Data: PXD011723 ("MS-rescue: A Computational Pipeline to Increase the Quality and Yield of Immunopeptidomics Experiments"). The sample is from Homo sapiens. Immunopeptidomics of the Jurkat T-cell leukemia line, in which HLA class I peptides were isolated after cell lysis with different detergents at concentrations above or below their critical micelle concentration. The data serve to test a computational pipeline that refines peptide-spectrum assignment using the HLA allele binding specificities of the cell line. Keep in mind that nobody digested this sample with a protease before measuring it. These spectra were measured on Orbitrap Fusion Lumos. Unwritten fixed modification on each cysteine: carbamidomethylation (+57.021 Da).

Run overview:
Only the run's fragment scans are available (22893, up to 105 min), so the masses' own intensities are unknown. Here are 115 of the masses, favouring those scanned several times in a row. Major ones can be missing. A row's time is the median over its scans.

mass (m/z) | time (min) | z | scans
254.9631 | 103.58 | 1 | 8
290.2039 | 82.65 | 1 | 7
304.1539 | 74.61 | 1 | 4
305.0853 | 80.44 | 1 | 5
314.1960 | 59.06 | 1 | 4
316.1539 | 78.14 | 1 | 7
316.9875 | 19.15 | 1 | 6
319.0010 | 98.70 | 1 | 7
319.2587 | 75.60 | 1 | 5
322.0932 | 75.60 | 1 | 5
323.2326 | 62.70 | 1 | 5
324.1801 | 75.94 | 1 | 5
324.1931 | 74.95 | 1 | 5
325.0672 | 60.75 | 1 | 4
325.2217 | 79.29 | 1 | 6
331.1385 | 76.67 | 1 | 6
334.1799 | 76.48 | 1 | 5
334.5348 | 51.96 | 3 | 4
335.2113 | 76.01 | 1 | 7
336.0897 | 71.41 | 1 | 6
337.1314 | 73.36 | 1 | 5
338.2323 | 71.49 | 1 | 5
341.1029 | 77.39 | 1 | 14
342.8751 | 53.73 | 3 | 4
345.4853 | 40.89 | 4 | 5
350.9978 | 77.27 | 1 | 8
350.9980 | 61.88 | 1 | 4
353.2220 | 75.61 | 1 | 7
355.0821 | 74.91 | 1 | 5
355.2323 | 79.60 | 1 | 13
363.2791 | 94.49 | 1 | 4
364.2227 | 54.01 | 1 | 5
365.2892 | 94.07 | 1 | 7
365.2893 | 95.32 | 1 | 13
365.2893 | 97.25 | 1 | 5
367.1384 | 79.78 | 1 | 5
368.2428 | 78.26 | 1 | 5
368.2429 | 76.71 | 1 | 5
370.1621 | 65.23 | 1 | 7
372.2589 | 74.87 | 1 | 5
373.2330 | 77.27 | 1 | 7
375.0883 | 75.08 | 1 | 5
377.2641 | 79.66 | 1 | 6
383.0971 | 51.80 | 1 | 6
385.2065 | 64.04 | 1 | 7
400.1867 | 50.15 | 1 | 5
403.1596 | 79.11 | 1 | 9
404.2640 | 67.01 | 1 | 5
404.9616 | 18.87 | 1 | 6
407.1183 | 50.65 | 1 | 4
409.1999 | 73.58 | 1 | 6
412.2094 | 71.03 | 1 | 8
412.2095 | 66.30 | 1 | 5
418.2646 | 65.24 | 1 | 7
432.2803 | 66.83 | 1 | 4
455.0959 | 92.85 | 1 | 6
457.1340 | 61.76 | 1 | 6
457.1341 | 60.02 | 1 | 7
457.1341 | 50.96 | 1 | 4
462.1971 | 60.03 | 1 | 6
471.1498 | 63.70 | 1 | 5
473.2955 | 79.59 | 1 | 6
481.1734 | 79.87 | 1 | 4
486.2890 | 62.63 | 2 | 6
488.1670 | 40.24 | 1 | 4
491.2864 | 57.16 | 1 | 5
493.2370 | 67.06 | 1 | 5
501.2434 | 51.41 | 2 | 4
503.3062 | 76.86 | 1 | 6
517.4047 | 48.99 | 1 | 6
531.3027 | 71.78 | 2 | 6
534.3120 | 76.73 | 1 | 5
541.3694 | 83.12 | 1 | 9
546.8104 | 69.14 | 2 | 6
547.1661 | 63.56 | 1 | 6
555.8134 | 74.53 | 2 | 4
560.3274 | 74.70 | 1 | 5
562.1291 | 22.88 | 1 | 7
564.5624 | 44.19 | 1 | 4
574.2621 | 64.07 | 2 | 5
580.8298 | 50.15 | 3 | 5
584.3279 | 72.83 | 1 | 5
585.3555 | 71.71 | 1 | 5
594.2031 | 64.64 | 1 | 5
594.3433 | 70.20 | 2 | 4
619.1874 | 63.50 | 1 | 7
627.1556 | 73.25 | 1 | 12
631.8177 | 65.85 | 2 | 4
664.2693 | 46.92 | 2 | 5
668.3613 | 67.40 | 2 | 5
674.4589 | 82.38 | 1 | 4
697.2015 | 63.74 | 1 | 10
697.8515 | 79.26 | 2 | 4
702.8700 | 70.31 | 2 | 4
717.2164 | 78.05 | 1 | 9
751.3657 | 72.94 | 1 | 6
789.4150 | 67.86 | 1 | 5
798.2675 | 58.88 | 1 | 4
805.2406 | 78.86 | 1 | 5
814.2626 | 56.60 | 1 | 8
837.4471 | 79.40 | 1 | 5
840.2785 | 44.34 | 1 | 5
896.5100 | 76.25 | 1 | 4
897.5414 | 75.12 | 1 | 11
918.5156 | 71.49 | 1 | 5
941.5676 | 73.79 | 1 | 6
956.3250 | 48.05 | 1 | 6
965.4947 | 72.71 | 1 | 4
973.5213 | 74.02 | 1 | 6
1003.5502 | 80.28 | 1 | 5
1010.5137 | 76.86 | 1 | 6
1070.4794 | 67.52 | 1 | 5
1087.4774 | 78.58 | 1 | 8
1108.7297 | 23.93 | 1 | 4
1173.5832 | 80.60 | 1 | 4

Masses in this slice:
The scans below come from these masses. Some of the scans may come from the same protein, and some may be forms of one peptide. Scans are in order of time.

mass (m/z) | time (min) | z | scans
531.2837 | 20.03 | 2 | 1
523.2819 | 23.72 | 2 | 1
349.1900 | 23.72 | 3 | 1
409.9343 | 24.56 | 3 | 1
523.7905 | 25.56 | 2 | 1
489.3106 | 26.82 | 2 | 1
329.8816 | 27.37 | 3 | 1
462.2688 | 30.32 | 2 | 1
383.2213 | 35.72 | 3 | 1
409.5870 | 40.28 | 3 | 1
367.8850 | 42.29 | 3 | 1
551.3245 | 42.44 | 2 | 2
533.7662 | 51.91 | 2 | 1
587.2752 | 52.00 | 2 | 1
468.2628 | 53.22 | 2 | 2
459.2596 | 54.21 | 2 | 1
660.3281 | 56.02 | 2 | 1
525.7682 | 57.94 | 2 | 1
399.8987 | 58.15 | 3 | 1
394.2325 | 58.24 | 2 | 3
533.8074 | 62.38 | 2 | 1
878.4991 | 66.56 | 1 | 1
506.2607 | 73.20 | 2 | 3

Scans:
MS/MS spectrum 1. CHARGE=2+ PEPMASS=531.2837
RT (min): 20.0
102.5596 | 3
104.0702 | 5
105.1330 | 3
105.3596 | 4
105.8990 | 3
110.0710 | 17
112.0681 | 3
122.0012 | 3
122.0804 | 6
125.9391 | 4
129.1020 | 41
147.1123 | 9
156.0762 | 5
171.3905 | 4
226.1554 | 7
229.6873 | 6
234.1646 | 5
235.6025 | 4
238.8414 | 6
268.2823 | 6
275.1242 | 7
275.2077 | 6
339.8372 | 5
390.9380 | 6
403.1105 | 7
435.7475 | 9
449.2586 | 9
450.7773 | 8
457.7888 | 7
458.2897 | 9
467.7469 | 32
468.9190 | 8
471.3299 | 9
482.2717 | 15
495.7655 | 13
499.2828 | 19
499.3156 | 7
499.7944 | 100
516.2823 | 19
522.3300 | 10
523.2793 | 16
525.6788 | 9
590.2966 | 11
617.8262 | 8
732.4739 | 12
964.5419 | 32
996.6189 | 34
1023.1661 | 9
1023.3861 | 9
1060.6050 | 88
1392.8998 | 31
First choice: no confident match

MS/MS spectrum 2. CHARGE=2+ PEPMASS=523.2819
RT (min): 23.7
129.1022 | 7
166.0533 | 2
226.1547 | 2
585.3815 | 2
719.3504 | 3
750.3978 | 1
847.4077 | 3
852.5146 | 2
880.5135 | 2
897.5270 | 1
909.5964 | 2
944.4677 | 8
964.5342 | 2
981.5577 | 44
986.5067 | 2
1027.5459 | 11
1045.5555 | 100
First choice: RPRQTGALM[Oxidation]
Confidence: low
Alternative assignments: none close
Source protein: DNA nucleotidylexotransferase (DNTT, P04053), if the peptide is right
Marked peaks: y1 = 166.0533 | b7-NH3 = 750.3978 | a8 = 852.5146 | b8 = 880.5135 | parent = 1045.5555

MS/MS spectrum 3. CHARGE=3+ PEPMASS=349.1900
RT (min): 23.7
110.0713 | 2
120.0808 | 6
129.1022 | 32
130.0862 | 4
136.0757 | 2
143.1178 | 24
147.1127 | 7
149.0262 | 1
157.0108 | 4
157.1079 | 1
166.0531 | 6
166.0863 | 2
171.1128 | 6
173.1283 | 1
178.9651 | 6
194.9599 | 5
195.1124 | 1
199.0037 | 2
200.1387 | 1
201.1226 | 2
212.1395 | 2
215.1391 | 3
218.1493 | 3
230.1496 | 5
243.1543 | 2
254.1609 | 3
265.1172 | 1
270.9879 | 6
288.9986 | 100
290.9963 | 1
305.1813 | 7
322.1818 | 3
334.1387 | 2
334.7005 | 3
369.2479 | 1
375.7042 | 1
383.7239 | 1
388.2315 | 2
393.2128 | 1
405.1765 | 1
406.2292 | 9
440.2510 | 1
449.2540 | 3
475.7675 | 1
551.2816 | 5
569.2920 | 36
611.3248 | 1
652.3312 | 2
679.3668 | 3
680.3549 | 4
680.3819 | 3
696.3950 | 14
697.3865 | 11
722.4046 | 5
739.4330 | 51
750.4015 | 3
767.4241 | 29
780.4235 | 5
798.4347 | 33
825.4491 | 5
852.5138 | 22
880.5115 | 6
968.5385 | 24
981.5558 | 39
First choice: RPRQTGALM[Oxidation]
Confidence: high
Alternative assignments: none close
Source protein: DNA nucleotidylexotransferase (DNTT, P04053)
Marked peaks: y1 = 166.0531 | y2-CH4SO = 215.1391 | b2 = 254.1609 | b7-NH3++ = 375.7042 | b6-NH3 = 679.3668 | b6 = 696.3950 | a7 = 739.4330 | b7-NH3 = 750.4015 | b7 = 767.4241 | a8 = 852.5138 | b8 = 880.5115

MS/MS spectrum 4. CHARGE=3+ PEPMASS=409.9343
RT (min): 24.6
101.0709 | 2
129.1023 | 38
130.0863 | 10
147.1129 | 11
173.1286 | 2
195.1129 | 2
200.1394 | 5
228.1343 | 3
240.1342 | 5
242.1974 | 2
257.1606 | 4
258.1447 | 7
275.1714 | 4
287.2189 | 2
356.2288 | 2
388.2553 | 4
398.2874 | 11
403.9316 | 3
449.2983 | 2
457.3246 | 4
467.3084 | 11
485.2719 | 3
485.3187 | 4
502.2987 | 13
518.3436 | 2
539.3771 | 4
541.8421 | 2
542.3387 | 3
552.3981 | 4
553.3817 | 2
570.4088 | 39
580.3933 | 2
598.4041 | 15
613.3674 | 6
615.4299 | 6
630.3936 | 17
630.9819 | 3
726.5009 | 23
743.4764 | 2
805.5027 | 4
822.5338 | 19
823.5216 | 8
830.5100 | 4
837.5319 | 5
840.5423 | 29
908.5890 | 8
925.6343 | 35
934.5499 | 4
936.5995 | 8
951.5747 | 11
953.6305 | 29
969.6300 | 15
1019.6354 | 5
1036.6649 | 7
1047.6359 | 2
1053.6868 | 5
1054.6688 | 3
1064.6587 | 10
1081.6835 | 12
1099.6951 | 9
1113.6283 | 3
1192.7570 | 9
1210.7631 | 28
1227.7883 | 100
First choice: RLKSIKNIQK
Confidence: very high
Alternative assignments: none close
Source protein: ATP synthase F(1) complex subunit gamma, mitochondrial (ATP5F1C, P36542)
Marked peaks: immonium Q = 101.0709 | y1-H2O = 129.1023 | y1-NH3 = 130.0863 | y1 = 147.1129 | NI-CO internal = 200.1394 | NI internal = 228.1343 | a2 = 242.1974 | y2-H2O = 257.1606 | y2-NH3 = 258.1447 | y2 = 275.1714 | IKN internal = 356.2288 | y3 = 388.2553 | b3 = 398.2874 | parent-H2O+++ = 403.9316 | a4 = 457.3246 | b4-H2O = 467.3084 | y4-NH3 = 485.2719 | b4 = 485.3187 | y4 = 502.2987 | a5 = 570.4088 | b5-H2O = 580.3933 | b5 = 598.4041 | y5-NH3 = 613.3674 | y5 = 630.3936 | b6 = 726.5009 | y6 = 743.4764 | b7-H2O = 822.5338 | b7-NH3 = 823.5216 | y7 = 830.5100 | b7 = 840.5423 | a8 = 925.6343 | b8-NH3 = 936.5995 | b8 = 953.6305 | y9-H2O = 1053.6868 | y9-NH3 = 1054.6688 | b9-NH3 = 1064.6587 | b9 = 1081.6835 | parent = 1227.7883

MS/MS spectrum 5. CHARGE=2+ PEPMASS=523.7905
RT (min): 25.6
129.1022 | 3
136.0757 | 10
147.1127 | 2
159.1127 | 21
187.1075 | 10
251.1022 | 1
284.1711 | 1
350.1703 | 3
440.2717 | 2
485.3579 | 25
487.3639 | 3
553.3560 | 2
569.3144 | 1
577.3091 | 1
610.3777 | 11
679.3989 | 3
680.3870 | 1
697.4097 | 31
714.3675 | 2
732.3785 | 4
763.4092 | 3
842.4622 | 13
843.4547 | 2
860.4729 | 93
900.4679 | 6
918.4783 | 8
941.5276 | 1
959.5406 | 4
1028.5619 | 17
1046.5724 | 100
First choice: SVYSGIRHK
Confidence: very high
Alternative assignments: none close
Source protein: Inositol polyphosphate-5-phosphatase A (INPP5A, Q14642)
Marked peaks: y1-H2O = 129.1022 | immonium Y = 136.0757 | y1 = 147.1127 | a2 = 159.1127 | b2 = 187.1075 | YS internal = 251.1022 | y2 = 284.1711 | b3 = 350.1703 | y3 = 440.2717 | y4 = 553.3560 | y5 = 610.3777 | y6-H2O = 679.3989 | y6-NH3 = 680.3870 | y6 = 697.4097 | b7 = 763.4092 | y7-H2O = 842.4622 | y7 = 860.4729 | b8 = 900.4679 | y8-H2O = 941.5276 | y8 = 959.5406 | parent = 1046.5724

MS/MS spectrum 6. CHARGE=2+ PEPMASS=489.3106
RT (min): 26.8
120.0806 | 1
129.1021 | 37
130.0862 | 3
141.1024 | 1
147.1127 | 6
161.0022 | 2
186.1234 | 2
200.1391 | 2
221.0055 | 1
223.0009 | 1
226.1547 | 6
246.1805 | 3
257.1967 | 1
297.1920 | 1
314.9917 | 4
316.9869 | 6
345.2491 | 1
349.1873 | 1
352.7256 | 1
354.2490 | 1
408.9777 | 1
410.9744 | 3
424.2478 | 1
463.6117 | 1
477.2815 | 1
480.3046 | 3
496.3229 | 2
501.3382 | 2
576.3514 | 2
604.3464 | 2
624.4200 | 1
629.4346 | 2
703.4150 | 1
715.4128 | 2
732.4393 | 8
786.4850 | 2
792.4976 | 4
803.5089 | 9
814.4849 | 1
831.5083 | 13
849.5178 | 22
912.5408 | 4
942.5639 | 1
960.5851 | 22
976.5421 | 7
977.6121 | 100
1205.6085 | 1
First choice: KGYKVGVVK
Confidence: very high
Alternative assignments: none close
Source protein: DNA mismatch repair protein Msh3 (MSH3, P20585)
Marked peaks: y1-H2O = 129.1021 | y1-NH3 = 130.0862 | y1 = 147.1127 | b2 = 186.1234 | y2 = 246.1805 | y3 = 345.2491 | b3 = 349.1873 | b4 = 477.2815 | parent-H2O++ = 480.3046 | y5 = 501.3382 | b5 = 576.3514 | y6 = 629.4346 | b7-NH3 = 715.4128 | b7 = 732.4393 | y7 = 792.4976 | a8 = 803.5089 | b8-NH3 = 814.4849 | b8 = 831.5083 | y8 = 849.5178 | parent = 977.6121

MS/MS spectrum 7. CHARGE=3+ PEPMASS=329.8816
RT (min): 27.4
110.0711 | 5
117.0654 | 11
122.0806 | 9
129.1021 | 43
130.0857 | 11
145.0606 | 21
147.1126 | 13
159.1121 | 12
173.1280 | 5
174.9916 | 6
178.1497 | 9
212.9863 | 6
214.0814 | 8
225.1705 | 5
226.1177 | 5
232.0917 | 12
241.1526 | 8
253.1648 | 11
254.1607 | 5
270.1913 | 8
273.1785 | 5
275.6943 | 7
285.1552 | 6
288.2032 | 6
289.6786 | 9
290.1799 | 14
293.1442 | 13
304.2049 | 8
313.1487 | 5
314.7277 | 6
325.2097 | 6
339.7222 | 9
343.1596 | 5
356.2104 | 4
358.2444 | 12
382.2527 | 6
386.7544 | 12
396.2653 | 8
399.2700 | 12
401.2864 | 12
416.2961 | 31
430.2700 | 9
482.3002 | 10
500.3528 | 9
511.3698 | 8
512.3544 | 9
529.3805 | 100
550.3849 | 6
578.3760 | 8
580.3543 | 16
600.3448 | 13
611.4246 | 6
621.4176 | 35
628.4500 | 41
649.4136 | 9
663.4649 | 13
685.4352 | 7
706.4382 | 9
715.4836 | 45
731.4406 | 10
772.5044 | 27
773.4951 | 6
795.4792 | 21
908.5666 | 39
First choice: KSGSVIRLK
Confidence: very high
Alternative assignments: none close
Source protein: Rho GTPase-activating protein 11A (ARHGAP11A, Q6P4F7) (or a close relative)
Marked peaks: y1-H2O = 129.1021 | y1-NH3 = 130.0857 | y1 = 147.1126 | SGS-H2O internal = 214.0814 | SGS internal = 232.0917 | y5++ = 314.7277 | b4-NH3 = 343.1596 | b7-NH3++ = 356.2104 | y6++ = 358.2444 | y7++ = 386.7544 | y3-NH3 = 399.2700 | y3 = 416.2961 | y8++ = 430.2700 | y4-H2O = 511.3698 | y4-NH3 = 512.3544 | y4 = 529.3805 | y5-NH3 = 611.4246 | y5 = 628.4500 | y6 = 715.4836 | y7 = 772.5044

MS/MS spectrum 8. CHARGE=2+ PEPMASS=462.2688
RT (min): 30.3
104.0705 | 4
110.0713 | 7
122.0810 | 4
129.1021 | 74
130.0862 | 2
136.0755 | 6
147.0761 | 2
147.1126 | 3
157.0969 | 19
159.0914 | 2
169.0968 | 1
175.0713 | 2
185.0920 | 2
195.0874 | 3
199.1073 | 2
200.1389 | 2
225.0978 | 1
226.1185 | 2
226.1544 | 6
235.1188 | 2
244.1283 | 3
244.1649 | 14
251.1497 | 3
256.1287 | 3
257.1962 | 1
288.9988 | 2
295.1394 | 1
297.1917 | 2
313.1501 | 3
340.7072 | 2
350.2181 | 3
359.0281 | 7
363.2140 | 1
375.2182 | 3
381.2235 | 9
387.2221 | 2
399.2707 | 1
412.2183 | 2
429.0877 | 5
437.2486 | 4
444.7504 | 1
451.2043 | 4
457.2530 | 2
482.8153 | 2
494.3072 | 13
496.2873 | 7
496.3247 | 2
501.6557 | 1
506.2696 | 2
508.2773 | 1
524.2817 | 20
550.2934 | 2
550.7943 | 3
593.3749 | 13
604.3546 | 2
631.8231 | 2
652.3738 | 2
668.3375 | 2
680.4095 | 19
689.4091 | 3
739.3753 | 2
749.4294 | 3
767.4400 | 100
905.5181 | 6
First choice: GVSSVIHPK
Confidence: very high
Alternative assignments: none close
Source protein: Oxygen-dependent coproporphyrinogen-III oxidase, mitochondrial (CPOX, P36551)
Marked peaks: immonium H = 110.0713 | a2 = 129.1021 | y1-NH3 = 130.0862 | SS-CO internal = 147.0761 | y1 = 147.1126 | b2 = 157.0969 | SS internal = 175.0713 | b3-H2O = 226.1185 | y2-H2O = 226.1544 | HP internal = 235.1188 | b3 = 244.1283 | y2 = 244.1649 | IH internal = 251.1497 | y5++ = 297.1917 | b4-H2O = 313.1501 | y6++ = 340.7072 | VIH internal = 350.2181 | y3-H2O = 363.2140 | y7-H2O++ = 375.2182 | y3 = 381.2235 | SSVI internal = 387.2221 | b5-H2O = 412.2183 | SVIH internal = 437.2486 | y4 = 494.3072 | y5 = 593.3749 | y6 = 680.4095 | y7-H2O = 749.4294 | y7 = 767.4400

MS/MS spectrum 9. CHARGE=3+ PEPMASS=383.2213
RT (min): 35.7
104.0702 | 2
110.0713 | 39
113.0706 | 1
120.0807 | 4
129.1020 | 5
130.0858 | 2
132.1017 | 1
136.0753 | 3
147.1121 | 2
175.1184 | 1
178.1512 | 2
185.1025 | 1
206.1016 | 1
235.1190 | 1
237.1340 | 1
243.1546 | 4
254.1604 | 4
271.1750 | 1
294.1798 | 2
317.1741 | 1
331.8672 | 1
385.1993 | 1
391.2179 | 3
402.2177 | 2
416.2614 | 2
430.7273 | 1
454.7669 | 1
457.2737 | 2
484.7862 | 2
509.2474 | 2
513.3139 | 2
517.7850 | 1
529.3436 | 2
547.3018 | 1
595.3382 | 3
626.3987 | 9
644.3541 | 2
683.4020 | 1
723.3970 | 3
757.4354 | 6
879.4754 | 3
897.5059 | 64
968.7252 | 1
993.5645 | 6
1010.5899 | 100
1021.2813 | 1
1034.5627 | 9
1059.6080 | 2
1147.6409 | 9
First choice: HPRMPLQRL
Confidence: very high
Alternative assignments: none close
Source protein: RING finger protein 44 (RNF44, Q7L0R7)
Marked peaks: immonium H = 110.0713 | y1 = 132.1017 | b2 = 235.1190 | PR internal = 254.1604 | y2-NH3 = 271.1750 | PRM internal = 385.1993 | b3 = 391.2179 | y3 = 416.2614 | b7++ = 430.7273 | y7++ = 457.2737 | y4 = 529.3436 | PRMPL internal = 595.3382 | y5 = 626.3987 | PRMPLQ internal = 723.3970 | y6 = 757.4354 | y8-NH3 = 993.5645 | y8 = 1010.5899

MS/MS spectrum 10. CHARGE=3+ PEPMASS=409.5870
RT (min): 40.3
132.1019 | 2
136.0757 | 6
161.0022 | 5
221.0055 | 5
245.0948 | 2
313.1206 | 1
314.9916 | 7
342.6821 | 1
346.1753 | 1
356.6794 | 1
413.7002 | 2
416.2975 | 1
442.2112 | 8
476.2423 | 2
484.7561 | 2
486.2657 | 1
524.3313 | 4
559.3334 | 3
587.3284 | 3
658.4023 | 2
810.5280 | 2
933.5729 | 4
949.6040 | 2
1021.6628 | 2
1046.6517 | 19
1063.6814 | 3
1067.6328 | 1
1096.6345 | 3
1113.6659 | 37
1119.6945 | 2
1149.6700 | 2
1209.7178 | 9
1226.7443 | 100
First choice: YPRGLVPRRL
Confidence: high
Alternative assignments: none close
Source protein: N-alpha-acetyltransferase 15, NatA auxiliary subunit (NAA15, Q9BXJ9)
Marked peaks: y1 = 132.1019 | immonium Y = 136.0757 | y4-NH3 = 524.3313 | a5 = 559.3334 | b5 = 587.3284 | y7 = 810.5280 | y8-NH3 = 949.6040 | y9-NH3 = 1046.6517 | y9 = 1063.6814 | parent = 1226.7443

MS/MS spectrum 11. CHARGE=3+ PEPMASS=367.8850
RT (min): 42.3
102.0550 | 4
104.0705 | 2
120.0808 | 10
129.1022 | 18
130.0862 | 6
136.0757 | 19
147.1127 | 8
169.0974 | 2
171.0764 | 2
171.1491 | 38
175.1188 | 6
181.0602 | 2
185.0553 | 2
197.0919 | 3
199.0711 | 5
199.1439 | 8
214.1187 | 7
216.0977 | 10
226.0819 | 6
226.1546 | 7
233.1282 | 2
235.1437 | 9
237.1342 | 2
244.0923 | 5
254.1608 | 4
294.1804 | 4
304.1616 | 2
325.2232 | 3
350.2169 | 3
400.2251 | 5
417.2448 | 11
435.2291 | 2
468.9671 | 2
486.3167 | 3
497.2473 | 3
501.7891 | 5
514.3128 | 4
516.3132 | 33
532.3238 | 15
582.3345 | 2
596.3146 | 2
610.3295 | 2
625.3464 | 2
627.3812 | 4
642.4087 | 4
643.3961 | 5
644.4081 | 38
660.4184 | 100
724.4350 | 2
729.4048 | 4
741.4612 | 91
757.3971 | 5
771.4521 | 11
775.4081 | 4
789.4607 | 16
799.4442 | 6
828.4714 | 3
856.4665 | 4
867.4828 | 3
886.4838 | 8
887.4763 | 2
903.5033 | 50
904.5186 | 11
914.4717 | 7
First choice: VVNEPRIFK
Confidence: very high
Alternative assignments: none close
Source protein: Alpha-tocopherol transfer protein-like (TTPAL, Q9BTX7)
Marked peaks: immonium E = 102.0550 | immonium F = 120.0808 | y1-H2O = 129.1022 | y1-NH3 = 130.0862 | y1 = 147.1127 | a2 = 171.1491 | b2 = 199.1439 | VN internal = 214.1187 | NE-CO internal = 216.0977 | NE-H2O internal = 226.0819 | NE internal = 244.0923 | PR internal = 254.1608 | y2 = 294.1804 | NEPR internal = 497.2473 | y8++ = 501.7891 | PRIF internal = 514.3128 | y5-NH3 = 643.3961 | y5 = 660.4184 | y6-H2O = 771.4521 | y6 = 789.4607 | y7-NH3 = 886.4838 | y7 = 903.5033

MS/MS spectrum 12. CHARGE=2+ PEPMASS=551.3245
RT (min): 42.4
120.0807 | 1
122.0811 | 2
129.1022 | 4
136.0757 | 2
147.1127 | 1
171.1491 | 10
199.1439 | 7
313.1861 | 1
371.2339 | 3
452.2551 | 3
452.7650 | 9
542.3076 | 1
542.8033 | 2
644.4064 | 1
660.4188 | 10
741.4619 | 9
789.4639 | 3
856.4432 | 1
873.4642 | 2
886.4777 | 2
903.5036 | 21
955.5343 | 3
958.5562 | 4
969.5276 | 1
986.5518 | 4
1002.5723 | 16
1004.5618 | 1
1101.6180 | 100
The same neutral mass as scan 11, at another charge and at about the same time. Shared peaks include scan 11's b2, y1, y5, y6 and y7.
First choice: VVNEPRIFK
Confidence: very high
Alternative assignments: none close
Source protein: Alpha-tocopherol transfer protein-like (TTPAL, Q9BTX7)
Marked peaks: immonium F = 120.0807 | y1-H2O = 129.1022 | y1 = 147.1127 | a2 = 171.1491 | b2 = 199.1439 | b3 = 313.1861 | y7++ = 452.2551 | y5 = 660.4188 | y6 = 789.4639 | y7-NH3 = 886.4777 | y7 = 903.5036 | b8 = 955.5343 | y8 = 1002.5723

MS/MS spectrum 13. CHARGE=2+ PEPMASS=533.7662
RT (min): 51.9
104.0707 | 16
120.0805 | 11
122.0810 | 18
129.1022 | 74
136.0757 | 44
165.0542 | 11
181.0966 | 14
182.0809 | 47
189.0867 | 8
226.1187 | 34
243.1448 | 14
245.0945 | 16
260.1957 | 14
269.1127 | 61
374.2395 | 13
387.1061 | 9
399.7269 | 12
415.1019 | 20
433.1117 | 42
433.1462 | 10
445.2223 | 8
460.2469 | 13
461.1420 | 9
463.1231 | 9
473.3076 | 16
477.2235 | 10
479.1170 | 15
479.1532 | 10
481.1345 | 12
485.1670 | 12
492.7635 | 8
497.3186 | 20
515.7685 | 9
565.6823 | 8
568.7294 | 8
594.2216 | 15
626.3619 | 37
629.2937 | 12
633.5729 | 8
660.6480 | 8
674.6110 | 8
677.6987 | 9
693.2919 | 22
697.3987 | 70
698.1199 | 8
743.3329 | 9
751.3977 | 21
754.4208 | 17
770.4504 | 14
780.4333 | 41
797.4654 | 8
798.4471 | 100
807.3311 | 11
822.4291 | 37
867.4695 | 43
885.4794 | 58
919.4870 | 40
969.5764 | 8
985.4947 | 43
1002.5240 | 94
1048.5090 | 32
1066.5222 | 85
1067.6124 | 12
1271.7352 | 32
First choice: M[Oxidation]PADYVNKL
Confidence: very high
Alternative assignments: none close
Source protein: Cullin-5 (CUL5, Q93034)
Marked peaks: immonium Y = 136.0757 | b2-CH4SO = 181.0966 | b2 = 245.0945 | y2 = 260.1957 | y3 = 374.2395 | y8++ = 460.2469 | y4 = 473.3076 | b5 = 594.2216 | b6-CH4SO = 629.2937 | b6 = 693.2919 | b7-CH4SO = 743.3329 | y6 = 751.3977 | b7 = 807.3311 | y7 = 822.4291 | y8 = 919.4870 | parent = 1066.5222

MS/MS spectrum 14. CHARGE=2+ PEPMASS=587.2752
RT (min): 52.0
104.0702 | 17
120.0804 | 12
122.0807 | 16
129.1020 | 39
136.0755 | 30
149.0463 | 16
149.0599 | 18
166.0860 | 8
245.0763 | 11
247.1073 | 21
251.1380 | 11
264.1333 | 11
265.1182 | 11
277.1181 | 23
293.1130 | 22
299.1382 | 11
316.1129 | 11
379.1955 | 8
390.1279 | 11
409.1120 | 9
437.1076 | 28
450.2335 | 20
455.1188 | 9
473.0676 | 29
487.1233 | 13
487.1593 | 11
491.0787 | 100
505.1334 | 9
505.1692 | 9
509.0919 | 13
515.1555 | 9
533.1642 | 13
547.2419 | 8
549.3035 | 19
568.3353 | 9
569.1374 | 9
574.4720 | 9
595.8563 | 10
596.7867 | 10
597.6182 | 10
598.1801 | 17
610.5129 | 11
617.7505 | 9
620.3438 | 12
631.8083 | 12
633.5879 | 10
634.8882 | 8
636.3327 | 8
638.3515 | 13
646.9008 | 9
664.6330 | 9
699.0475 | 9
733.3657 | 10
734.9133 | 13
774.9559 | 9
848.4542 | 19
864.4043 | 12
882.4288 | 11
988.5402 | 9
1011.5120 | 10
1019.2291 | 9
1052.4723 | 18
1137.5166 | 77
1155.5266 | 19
First choice: unassigned

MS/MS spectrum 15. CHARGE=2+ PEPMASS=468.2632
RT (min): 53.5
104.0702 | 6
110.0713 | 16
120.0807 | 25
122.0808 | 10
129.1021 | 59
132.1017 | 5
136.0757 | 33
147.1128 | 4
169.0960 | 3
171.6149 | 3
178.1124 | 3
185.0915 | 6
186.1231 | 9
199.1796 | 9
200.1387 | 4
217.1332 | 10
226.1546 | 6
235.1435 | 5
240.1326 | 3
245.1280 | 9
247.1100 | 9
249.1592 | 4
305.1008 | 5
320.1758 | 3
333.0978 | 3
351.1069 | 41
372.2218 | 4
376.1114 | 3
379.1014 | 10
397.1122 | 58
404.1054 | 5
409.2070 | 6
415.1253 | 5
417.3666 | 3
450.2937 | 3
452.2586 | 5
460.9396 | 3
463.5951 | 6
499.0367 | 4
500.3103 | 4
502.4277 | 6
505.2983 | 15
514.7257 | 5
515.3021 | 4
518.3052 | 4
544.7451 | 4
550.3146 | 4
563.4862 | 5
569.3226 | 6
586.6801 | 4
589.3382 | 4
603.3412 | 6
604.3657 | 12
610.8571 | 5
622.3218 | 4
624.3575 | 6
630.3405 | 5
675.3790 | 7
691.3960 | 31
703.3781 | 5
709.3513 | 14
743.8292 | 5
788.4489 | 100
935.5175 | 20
First choice: FPSVGKSTL
Confidence: very high
Alternative assignments: none close
Source protein: Developmentally-regulated GTP-binding protein 1 (DRG1, Q9Y295)
Marked peaks: immonium F = 120.0807 | y1 = 132.1017 | a2 = 217.1332 | b2 = 245.1280 | SVGK internal = 372.2218 | y5 = 505.2983 | y6 = 604.3657 | a7 = 675.3790 | y7 = 691.3960 | b7 = 703.3781 | y8 = 788.4489 | parent = 935.5175

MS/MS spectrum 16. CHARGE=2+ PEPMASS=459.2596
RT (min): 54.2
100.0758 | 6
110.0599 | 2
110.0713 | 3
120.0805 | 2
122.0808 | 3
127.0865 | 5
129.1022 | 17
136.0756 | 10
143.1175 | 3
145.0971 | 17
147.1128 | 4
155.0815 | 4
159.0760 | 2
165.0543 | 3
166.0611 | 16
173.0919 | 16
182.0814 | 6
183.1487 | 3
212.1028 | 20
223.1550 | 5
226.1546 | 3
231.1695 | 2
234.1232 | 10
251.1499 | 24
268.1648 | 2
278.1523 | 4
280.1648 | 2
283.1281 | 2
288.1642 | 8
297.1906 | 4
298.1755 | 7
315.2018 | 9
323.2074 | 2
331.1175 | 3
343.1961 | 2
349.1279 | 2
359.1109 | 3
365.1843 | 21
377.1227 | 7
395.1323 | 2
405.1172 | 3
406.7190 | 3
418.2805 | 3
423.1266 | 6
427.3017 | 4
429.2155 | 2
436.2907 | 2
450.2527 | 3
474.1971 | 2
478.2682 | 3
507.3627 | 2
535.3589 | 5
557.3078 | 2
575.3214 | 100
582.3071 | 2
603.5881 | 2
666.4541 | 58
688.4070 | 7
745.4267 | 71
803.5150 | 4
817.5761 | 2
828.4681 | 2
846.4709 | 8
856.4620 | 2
First choice: ATGLPISMK
Confidence: very high
Alternative assignments: none close
Source protein: CD40 ligand (CD40LG, P29965)
Marked peaks: y1-H2O = 129.1022 | a2 = 145.0971 | y1 = 147.1128 | b2-H2O = 155.0815 | TG internal = 159.0760 | b2 = 173.0919 | b3-H2O = 212.1028 | GLP internal = 268.1648 | y2 = 278.1523 | PIS-H2O internal = 280.1648 | y5++ = 288.1642 | PIS internal = 298.1755 | a4 = 315.2018 | b4 = 343.1961 | y3 = 365.1843 | PISM internal = 429.2155 | parent-H2O++ = 450.2527 | y4 = 478.2682 | y5-H2O = 557.3078 | y5 = 575.3214 | y6 = 688.4070 | y7 = 745.4267 | y8-H2O = 828.4681 | y8 = 846.4709

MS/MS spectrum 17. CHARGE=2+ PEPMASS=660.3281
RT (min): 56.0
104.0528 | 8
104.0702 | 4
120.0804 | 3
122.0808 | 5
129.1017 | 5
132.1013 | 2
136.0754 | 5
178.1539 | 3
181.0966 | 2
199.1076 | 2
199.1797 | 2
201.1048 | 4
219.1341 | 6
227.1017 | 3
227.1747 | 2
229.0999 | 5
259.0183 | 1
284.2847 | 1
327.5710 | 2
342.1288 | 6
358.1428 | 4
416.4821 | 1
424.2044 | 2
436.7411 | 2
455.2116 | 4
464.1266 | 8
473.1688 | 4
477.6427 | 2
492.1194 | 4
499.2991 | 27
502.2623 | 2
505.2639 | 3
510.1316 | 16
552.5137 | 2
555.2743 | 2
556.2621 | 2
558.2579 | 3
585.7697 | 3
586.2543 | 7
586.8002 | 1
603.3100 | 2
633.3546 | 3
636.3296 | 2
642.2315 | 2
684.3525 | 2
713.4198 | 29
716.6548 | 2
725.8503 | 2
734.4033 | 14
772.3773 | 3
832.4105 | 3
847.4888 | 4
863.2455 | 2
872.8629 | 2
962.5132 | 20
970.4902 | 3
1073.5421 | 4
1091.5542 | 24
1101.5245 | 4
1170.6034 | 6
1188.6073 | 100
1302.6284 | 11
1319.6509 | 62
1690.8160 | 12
First choice: MPEDITKGTQSL
Confidence: very high
Alternative assignments: none close
Source protein: Lipid droplet-regulating VLDL assembly factor AUP1 (AUP1, Q9Y679)
Marked peaks: immonium M = 104.0528 | y1 = 132.1013 | PE-CO internal = 199.1076 | a2 = 201.1048 | y2 = 219.1341 | PE internal = 227.1017 | b2 = 229.0999 | PED internal = 342.1288 | b3 = 358.1428 | PEDI internal = 455.2116 | b4 = 473.1688 | y5 = 505.2639 | PEDIT internal = 556.2621 | a5 = 558.2579 | b11-H2O++ = 585.7697 | b5 = 586.2543 | y6 = 633.3546 | PEDITK internal = 684.3525 | y7 = 734.4033 | y8 = 847.4888 | y9 = 962.5132 | y10-H2O = 1073.5421 | y10 = 1091.5542 | b10 = 1101.5245 | y11-H2O = 1170.6034 | y11 = 1188.6073 | parent = 1319.6509

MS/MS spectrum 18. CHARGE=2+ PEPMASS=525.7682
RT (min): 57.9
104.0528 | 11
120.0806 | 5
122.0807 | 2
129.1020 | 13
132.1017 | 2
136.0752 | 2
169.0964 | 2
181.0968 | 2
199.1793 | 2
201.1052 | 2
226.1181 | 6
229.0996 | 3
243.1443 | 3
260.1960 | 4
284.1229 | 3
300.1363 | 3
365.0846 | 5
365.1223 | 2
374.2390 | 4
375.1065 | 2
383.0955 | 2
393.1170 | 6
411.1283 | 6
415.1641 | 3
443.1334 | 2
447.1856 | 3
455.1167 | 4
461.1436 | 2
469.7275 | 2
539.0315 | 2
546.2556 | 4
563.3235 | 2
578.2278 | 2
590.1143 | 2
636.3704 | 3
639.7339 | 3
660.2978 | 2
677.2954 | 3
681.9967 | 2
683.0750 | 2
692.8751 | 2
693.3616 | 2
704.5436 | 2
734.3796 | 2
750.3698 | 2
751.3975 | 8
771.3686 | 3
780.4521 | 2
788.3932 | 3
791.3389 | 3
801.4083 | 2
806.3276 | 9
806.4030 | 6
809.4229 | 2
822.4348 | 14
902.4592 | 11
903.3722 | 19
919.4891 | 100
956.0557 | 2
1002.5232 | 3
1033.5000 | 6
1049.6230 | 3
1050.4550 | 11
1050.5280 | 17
Against scan 13, the neutral mass is about 16.00 Da lighter. Shared peaks include that scan's y2, y3, y6, y7 and y8. Shifted by that mass: that scan's b2 to 229.0996, b5 to 578.2278, b6 to 677.2954, b7 to 791.3389.
First choice: MPADYVNKL
Confidence: very high
Alternative assignments: none close
Source protein: Cullin-5 (CUL5, Q93034)
Marked peaks: immonium M = 104.0528 | y1 = 132.1017 | immonium Y = 136.0752 | PA internal = 169.0964 | a2 = 201.1052 | b2 = 229.0996 | NK internal = 243.1443 | y2 = 260.1960 | PAD internal = 284.1229 | b3 = 300.1363 | y3 = 374.2390 | b4 = 415.1641 | PADY internal = 447.1856 | PADYV internal = 546.2556 | b5 = 578.2278 | y5 = 636.3704 | PADYVN internal = 660.2978 | b6 = 677.2954 | y6 = 751.3975 | b7 = 791.3389 | y7 = 822.4348 | y8-NH3 = 902.4592 | y8 = 919.4891 | parent = 1050.5280

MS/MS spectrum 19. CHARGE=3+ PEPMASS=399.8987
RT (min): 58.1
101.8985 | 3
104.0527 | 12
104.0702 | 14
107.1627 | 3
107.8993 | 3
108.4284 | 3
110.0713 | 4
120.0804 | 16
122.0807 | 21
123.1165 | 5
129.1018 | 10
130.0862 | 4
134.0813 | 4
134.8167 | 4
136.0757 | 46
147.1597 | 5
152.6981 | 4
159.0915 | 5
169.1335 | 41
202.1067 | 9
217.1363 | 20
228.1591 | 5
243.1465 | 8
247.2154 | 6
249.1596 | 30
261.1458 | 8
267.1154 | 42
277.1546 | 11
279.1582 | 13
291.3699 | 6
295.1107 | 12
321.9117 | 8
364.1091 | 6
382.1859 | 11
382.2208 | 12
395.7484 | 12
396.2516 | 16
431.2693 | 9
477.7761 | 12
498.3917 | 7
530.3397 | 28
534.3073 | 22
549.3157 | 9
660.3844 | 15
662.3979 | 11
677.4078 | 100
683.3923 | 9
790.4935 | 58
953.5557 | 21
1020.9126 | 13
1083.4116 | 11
First choice: LMYLFVRQK
Confidence: very high
Alternative assignments: none close
Source protein: Arachidonate 5-lipoxygenase-activating protein (ALOX5AP, P20292)
Marked peaks: immonium M = 104.0527 | immonium F = 120.0804 | y1-H2O = 129.1018 | y1-NH3 = 130.0862 | immonium Y = 136.0757 | a2 = 217.1363 | YL-CO internal = 249.1596 | MY-CO internal = 267.1154 | YL internal = 277.1546 | MY internal = 295.1107 | y6++ = 395.7484 | y3 = 431.2693 | y4 = 530.3397 | y5-NH3 = 660.3844 | y5 = 677.4078 | y6 = 790.4935 | y7 = 953.5557

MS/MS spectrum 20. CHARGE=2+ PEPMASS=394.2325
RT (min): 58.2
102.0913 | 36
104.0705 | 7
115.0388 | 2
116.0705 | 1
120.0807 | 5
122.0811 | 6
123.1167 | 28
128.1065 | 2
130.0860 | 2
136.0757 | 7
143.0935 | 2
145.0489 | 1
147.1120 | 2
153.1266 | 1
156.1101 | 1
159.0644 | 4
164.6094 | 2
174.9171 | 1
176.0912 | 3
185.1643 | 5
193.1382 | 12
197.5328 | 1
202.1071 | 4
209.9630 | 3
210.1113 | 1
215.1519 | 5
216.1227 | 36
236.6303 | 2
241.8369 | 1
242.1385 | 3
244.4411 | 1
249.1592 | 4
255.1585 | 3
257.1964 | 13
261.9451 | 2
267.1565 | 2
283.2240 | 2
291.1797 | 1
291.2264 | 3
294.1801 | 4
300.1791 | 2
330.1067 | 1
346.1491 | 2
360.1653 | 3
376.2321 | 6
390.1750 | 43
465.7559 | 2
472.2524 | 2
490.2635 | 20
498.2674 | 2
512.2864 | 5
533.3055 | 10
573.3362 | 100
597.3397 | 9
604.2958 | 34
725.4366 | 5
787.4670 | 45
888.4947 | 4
First choice: not identified

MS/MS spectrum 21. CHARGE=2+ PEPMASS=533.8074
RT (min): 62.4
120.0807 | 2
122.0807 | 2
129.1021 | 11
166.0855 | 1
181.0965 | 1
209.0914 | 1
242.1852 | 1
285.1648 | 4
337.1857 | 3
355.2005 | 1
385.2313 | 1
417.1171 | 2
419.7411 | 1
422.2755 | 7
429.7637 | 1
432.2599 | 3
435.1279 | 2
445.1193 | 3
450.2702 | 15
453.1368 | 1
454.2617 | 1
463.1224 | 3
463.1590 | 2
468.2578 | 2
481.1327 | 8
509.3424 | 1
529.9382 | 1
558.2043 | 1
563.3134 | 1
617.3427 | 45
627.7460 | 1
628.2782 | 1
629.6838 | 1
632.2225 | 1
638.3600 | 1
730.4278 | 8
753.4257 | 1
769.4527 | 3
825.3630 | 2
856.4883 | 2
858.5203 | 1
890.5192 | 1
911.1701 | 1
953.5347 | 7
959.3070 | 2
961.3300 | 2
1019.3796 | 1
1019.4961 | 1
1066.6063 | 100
First choice: [Gln->pyro-Glu]-QPKLPMRTL
Confidence: very high
Alternative assignments: none close
Source protein: Eukaryotic translation initiation factor 4 gamma 3 (EIF4G3, O43432)
Marked peaks: a2 = 181.0965 | b2 = 209.0914 | b3 = 337.1857 | a4 = 422.2755 | y7++ = 429.7637 | b4-H2O = 432.2599 | b4 = 450.2702 | b8++ = 468.2578 | y5 = 617.3427 | y6 = 730.4278 | y7 = 858.5203 | parent = 1066.6063

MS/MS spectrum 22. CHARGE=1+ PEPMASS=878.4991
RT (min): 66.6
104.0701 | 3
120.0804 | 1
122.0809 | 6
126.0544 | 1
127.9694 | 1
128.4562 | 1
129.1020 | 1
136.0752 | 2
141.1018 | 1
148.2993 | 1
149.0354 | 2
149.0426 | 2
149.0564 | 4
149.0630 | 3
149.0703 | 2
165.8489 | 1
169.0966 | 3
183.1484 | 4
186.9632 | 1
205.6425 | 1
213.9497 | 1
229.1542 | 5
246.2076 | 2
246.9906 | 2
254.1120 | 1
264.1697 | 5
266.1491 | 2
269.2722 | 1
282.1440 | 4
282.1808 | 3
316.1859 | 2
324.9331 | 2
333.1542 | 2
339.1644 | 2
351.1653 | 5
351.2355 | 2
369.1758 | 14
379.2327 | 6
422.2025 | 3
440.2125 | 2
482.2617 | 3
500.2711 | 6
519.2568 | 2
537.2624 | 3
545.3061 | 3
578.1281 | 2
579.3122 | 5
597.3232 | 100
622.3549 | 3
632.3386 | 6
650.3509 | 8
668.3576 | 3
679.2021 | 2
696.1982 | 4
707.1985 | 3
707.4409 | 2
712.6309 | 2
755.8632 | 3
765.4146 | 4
First choice: IPAPPSSPL
Confidence: very high
Alternative assignments: none close
Source protein: CCR4-NOT transcription complex subunit 10 (CNOT10, Q9H9A5)
Marked peaks: PA-CO internal = 141.1018 | PA internal = 169.0966 | a2 = 183.1484 | y2 = 229.1542 | PAP internal = 266.1491 | PPS internal = 282.1440 | b3 = 282.1808 | y3 = 316.1859 | a4 = 351.2355 | PPSS internal = 369.1758 | b4 = 379.2327 | y5-H2O = 482.2617 | y5 = 500.2711 | PAPPSS internal = 537.2624 | b6-H2O = 545.3061 | y6-H2O = 579.3122 | y6 = 597.3232 | a7 = 622.3549 | b7-H2O = 632.3386 | b7 = 650.3509 | y7 = 668.3576 | y8 = 765.4146

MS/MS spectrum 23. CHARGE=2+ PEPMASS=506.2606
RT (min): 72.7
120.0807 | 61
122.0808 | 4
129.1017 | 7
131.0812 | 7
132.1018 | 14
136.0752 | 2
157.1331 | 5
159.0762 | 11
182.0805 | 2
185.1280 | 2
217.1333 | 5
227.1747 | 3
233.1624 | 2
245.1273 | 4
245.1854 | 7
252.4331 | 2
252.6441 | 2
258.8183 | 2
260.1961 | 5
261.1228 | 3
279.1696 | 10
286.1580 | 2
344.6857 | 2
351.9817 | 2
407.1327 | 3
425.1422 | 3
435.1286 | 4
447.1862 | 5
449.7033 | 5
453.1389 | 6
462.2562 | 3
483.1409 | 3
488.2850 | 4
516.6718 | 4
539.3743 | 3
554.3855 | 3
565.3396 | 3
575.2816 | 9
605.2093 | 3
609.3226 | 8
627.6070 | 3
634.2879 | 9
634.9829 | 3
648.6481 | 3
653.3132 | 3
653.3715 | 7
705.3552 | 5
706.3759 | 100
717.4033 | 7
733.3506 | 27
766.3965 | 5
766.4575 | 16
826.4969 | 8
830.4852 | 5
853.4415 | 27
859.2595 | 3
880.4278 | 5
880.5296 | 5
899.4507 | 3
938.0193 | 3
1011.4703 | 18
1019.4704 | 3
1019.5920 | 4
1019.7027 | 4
First choice: SAFPFSDKL
Confidence: high
Alternative assignments: none close
Source protein: Clathrin interactor 1 (CLINT1, Q14677)
Marked peaks: immonium F = 120.0807 | a2 = 131.0812 | y1 = 132.1018 | b2 = 159.0762 | FP-CO internal = 217.1333 | FP internal = 245.1273 | y2 = 260.1961 | y6-H2O++ = 344.6857 | PFSD internal = 447.1862 | y4 = 462.2562 | PFSDK internal = 575.2816 | y5 = 609.3226 | y6 = 706.3759 | y7 = 853.4415

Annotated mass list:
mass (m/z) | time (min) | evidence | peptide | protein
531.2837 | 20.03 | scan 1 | no label | -
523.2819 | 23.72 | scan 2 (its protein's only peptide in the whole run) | RPRQTGALM[Oxidation] (uncertain) | DNTT, if the peptide is right (rests on one peptide)
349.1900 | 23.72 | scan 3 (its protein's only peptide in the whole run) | RPRQTGALM[Oxidation] | DNTT (rests on one peptide)
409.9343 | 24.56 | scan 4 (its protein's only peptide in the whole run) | RLKSIKNIQK | ATP5F1C (rests on one peptide)
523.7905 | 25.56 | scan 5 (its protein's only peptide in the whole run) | SVYSGIRHK | INPP5A (rests on one peptide)
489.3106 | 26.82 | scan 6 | KGYKVGVVK | MSH3
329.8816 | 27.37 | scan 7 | KSGSVIRLK | ARHGAP11A (or a close relative)
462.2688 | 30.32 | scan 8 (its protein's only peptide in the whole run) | GVSSVIHPK | CPOX (rests on one peptide)
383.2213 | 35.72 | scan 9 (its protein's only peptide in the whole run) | HPRMPLQRL | RNF44 (rests on one peptide)
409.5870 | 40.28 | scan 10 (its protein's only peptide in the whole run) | YPRGLVPRRL | NAA15 (rests on one peptide)
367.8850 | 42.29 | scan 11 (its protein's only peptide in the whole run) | VVNEPRIFK | TTPAL (rests on one peptide)
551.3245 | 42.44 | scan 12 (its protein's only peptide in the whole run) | VVNEPRIFK | TTPAL (rests on one peptide)
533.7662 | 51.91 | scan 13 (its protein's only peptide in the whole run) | M[Oxidation]PADYVNKL | CUL5 (rests on one peptide)
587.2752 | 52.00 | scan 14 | no label | -
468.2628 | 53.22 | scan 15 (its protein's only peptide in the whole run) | FPSVGKSTL | DRG1 (rests on one peptide)
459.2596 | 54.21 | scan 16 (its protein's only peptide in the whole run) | ATGLPISMK | CD40LG (rests on one peptide)
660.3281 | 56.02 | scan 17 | MPEDITKGTQSL | AUP1
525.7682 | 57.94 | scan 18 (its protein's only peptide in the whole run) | MPADYVNKL | CUL5 (rests on one peptide)
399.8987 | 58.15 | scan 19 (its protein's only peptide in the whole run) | LMYLFVRQK | ALOX5AP (rests on one peptide)
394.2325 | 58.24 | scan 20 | no label | -
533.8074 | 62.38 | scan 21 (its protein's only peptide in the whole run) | [Gln->pyro-Glu]-QPKLPMRTL | EIF4G3 (rests on one peptide)
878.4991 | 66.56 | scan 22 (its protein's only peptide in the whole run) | IPAPPSSPL | CNOT10 (rests on one peptide)
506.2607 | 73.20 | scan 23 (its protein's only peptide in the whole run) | SAFPFSDKL | CLINT1 (rests on one peptide)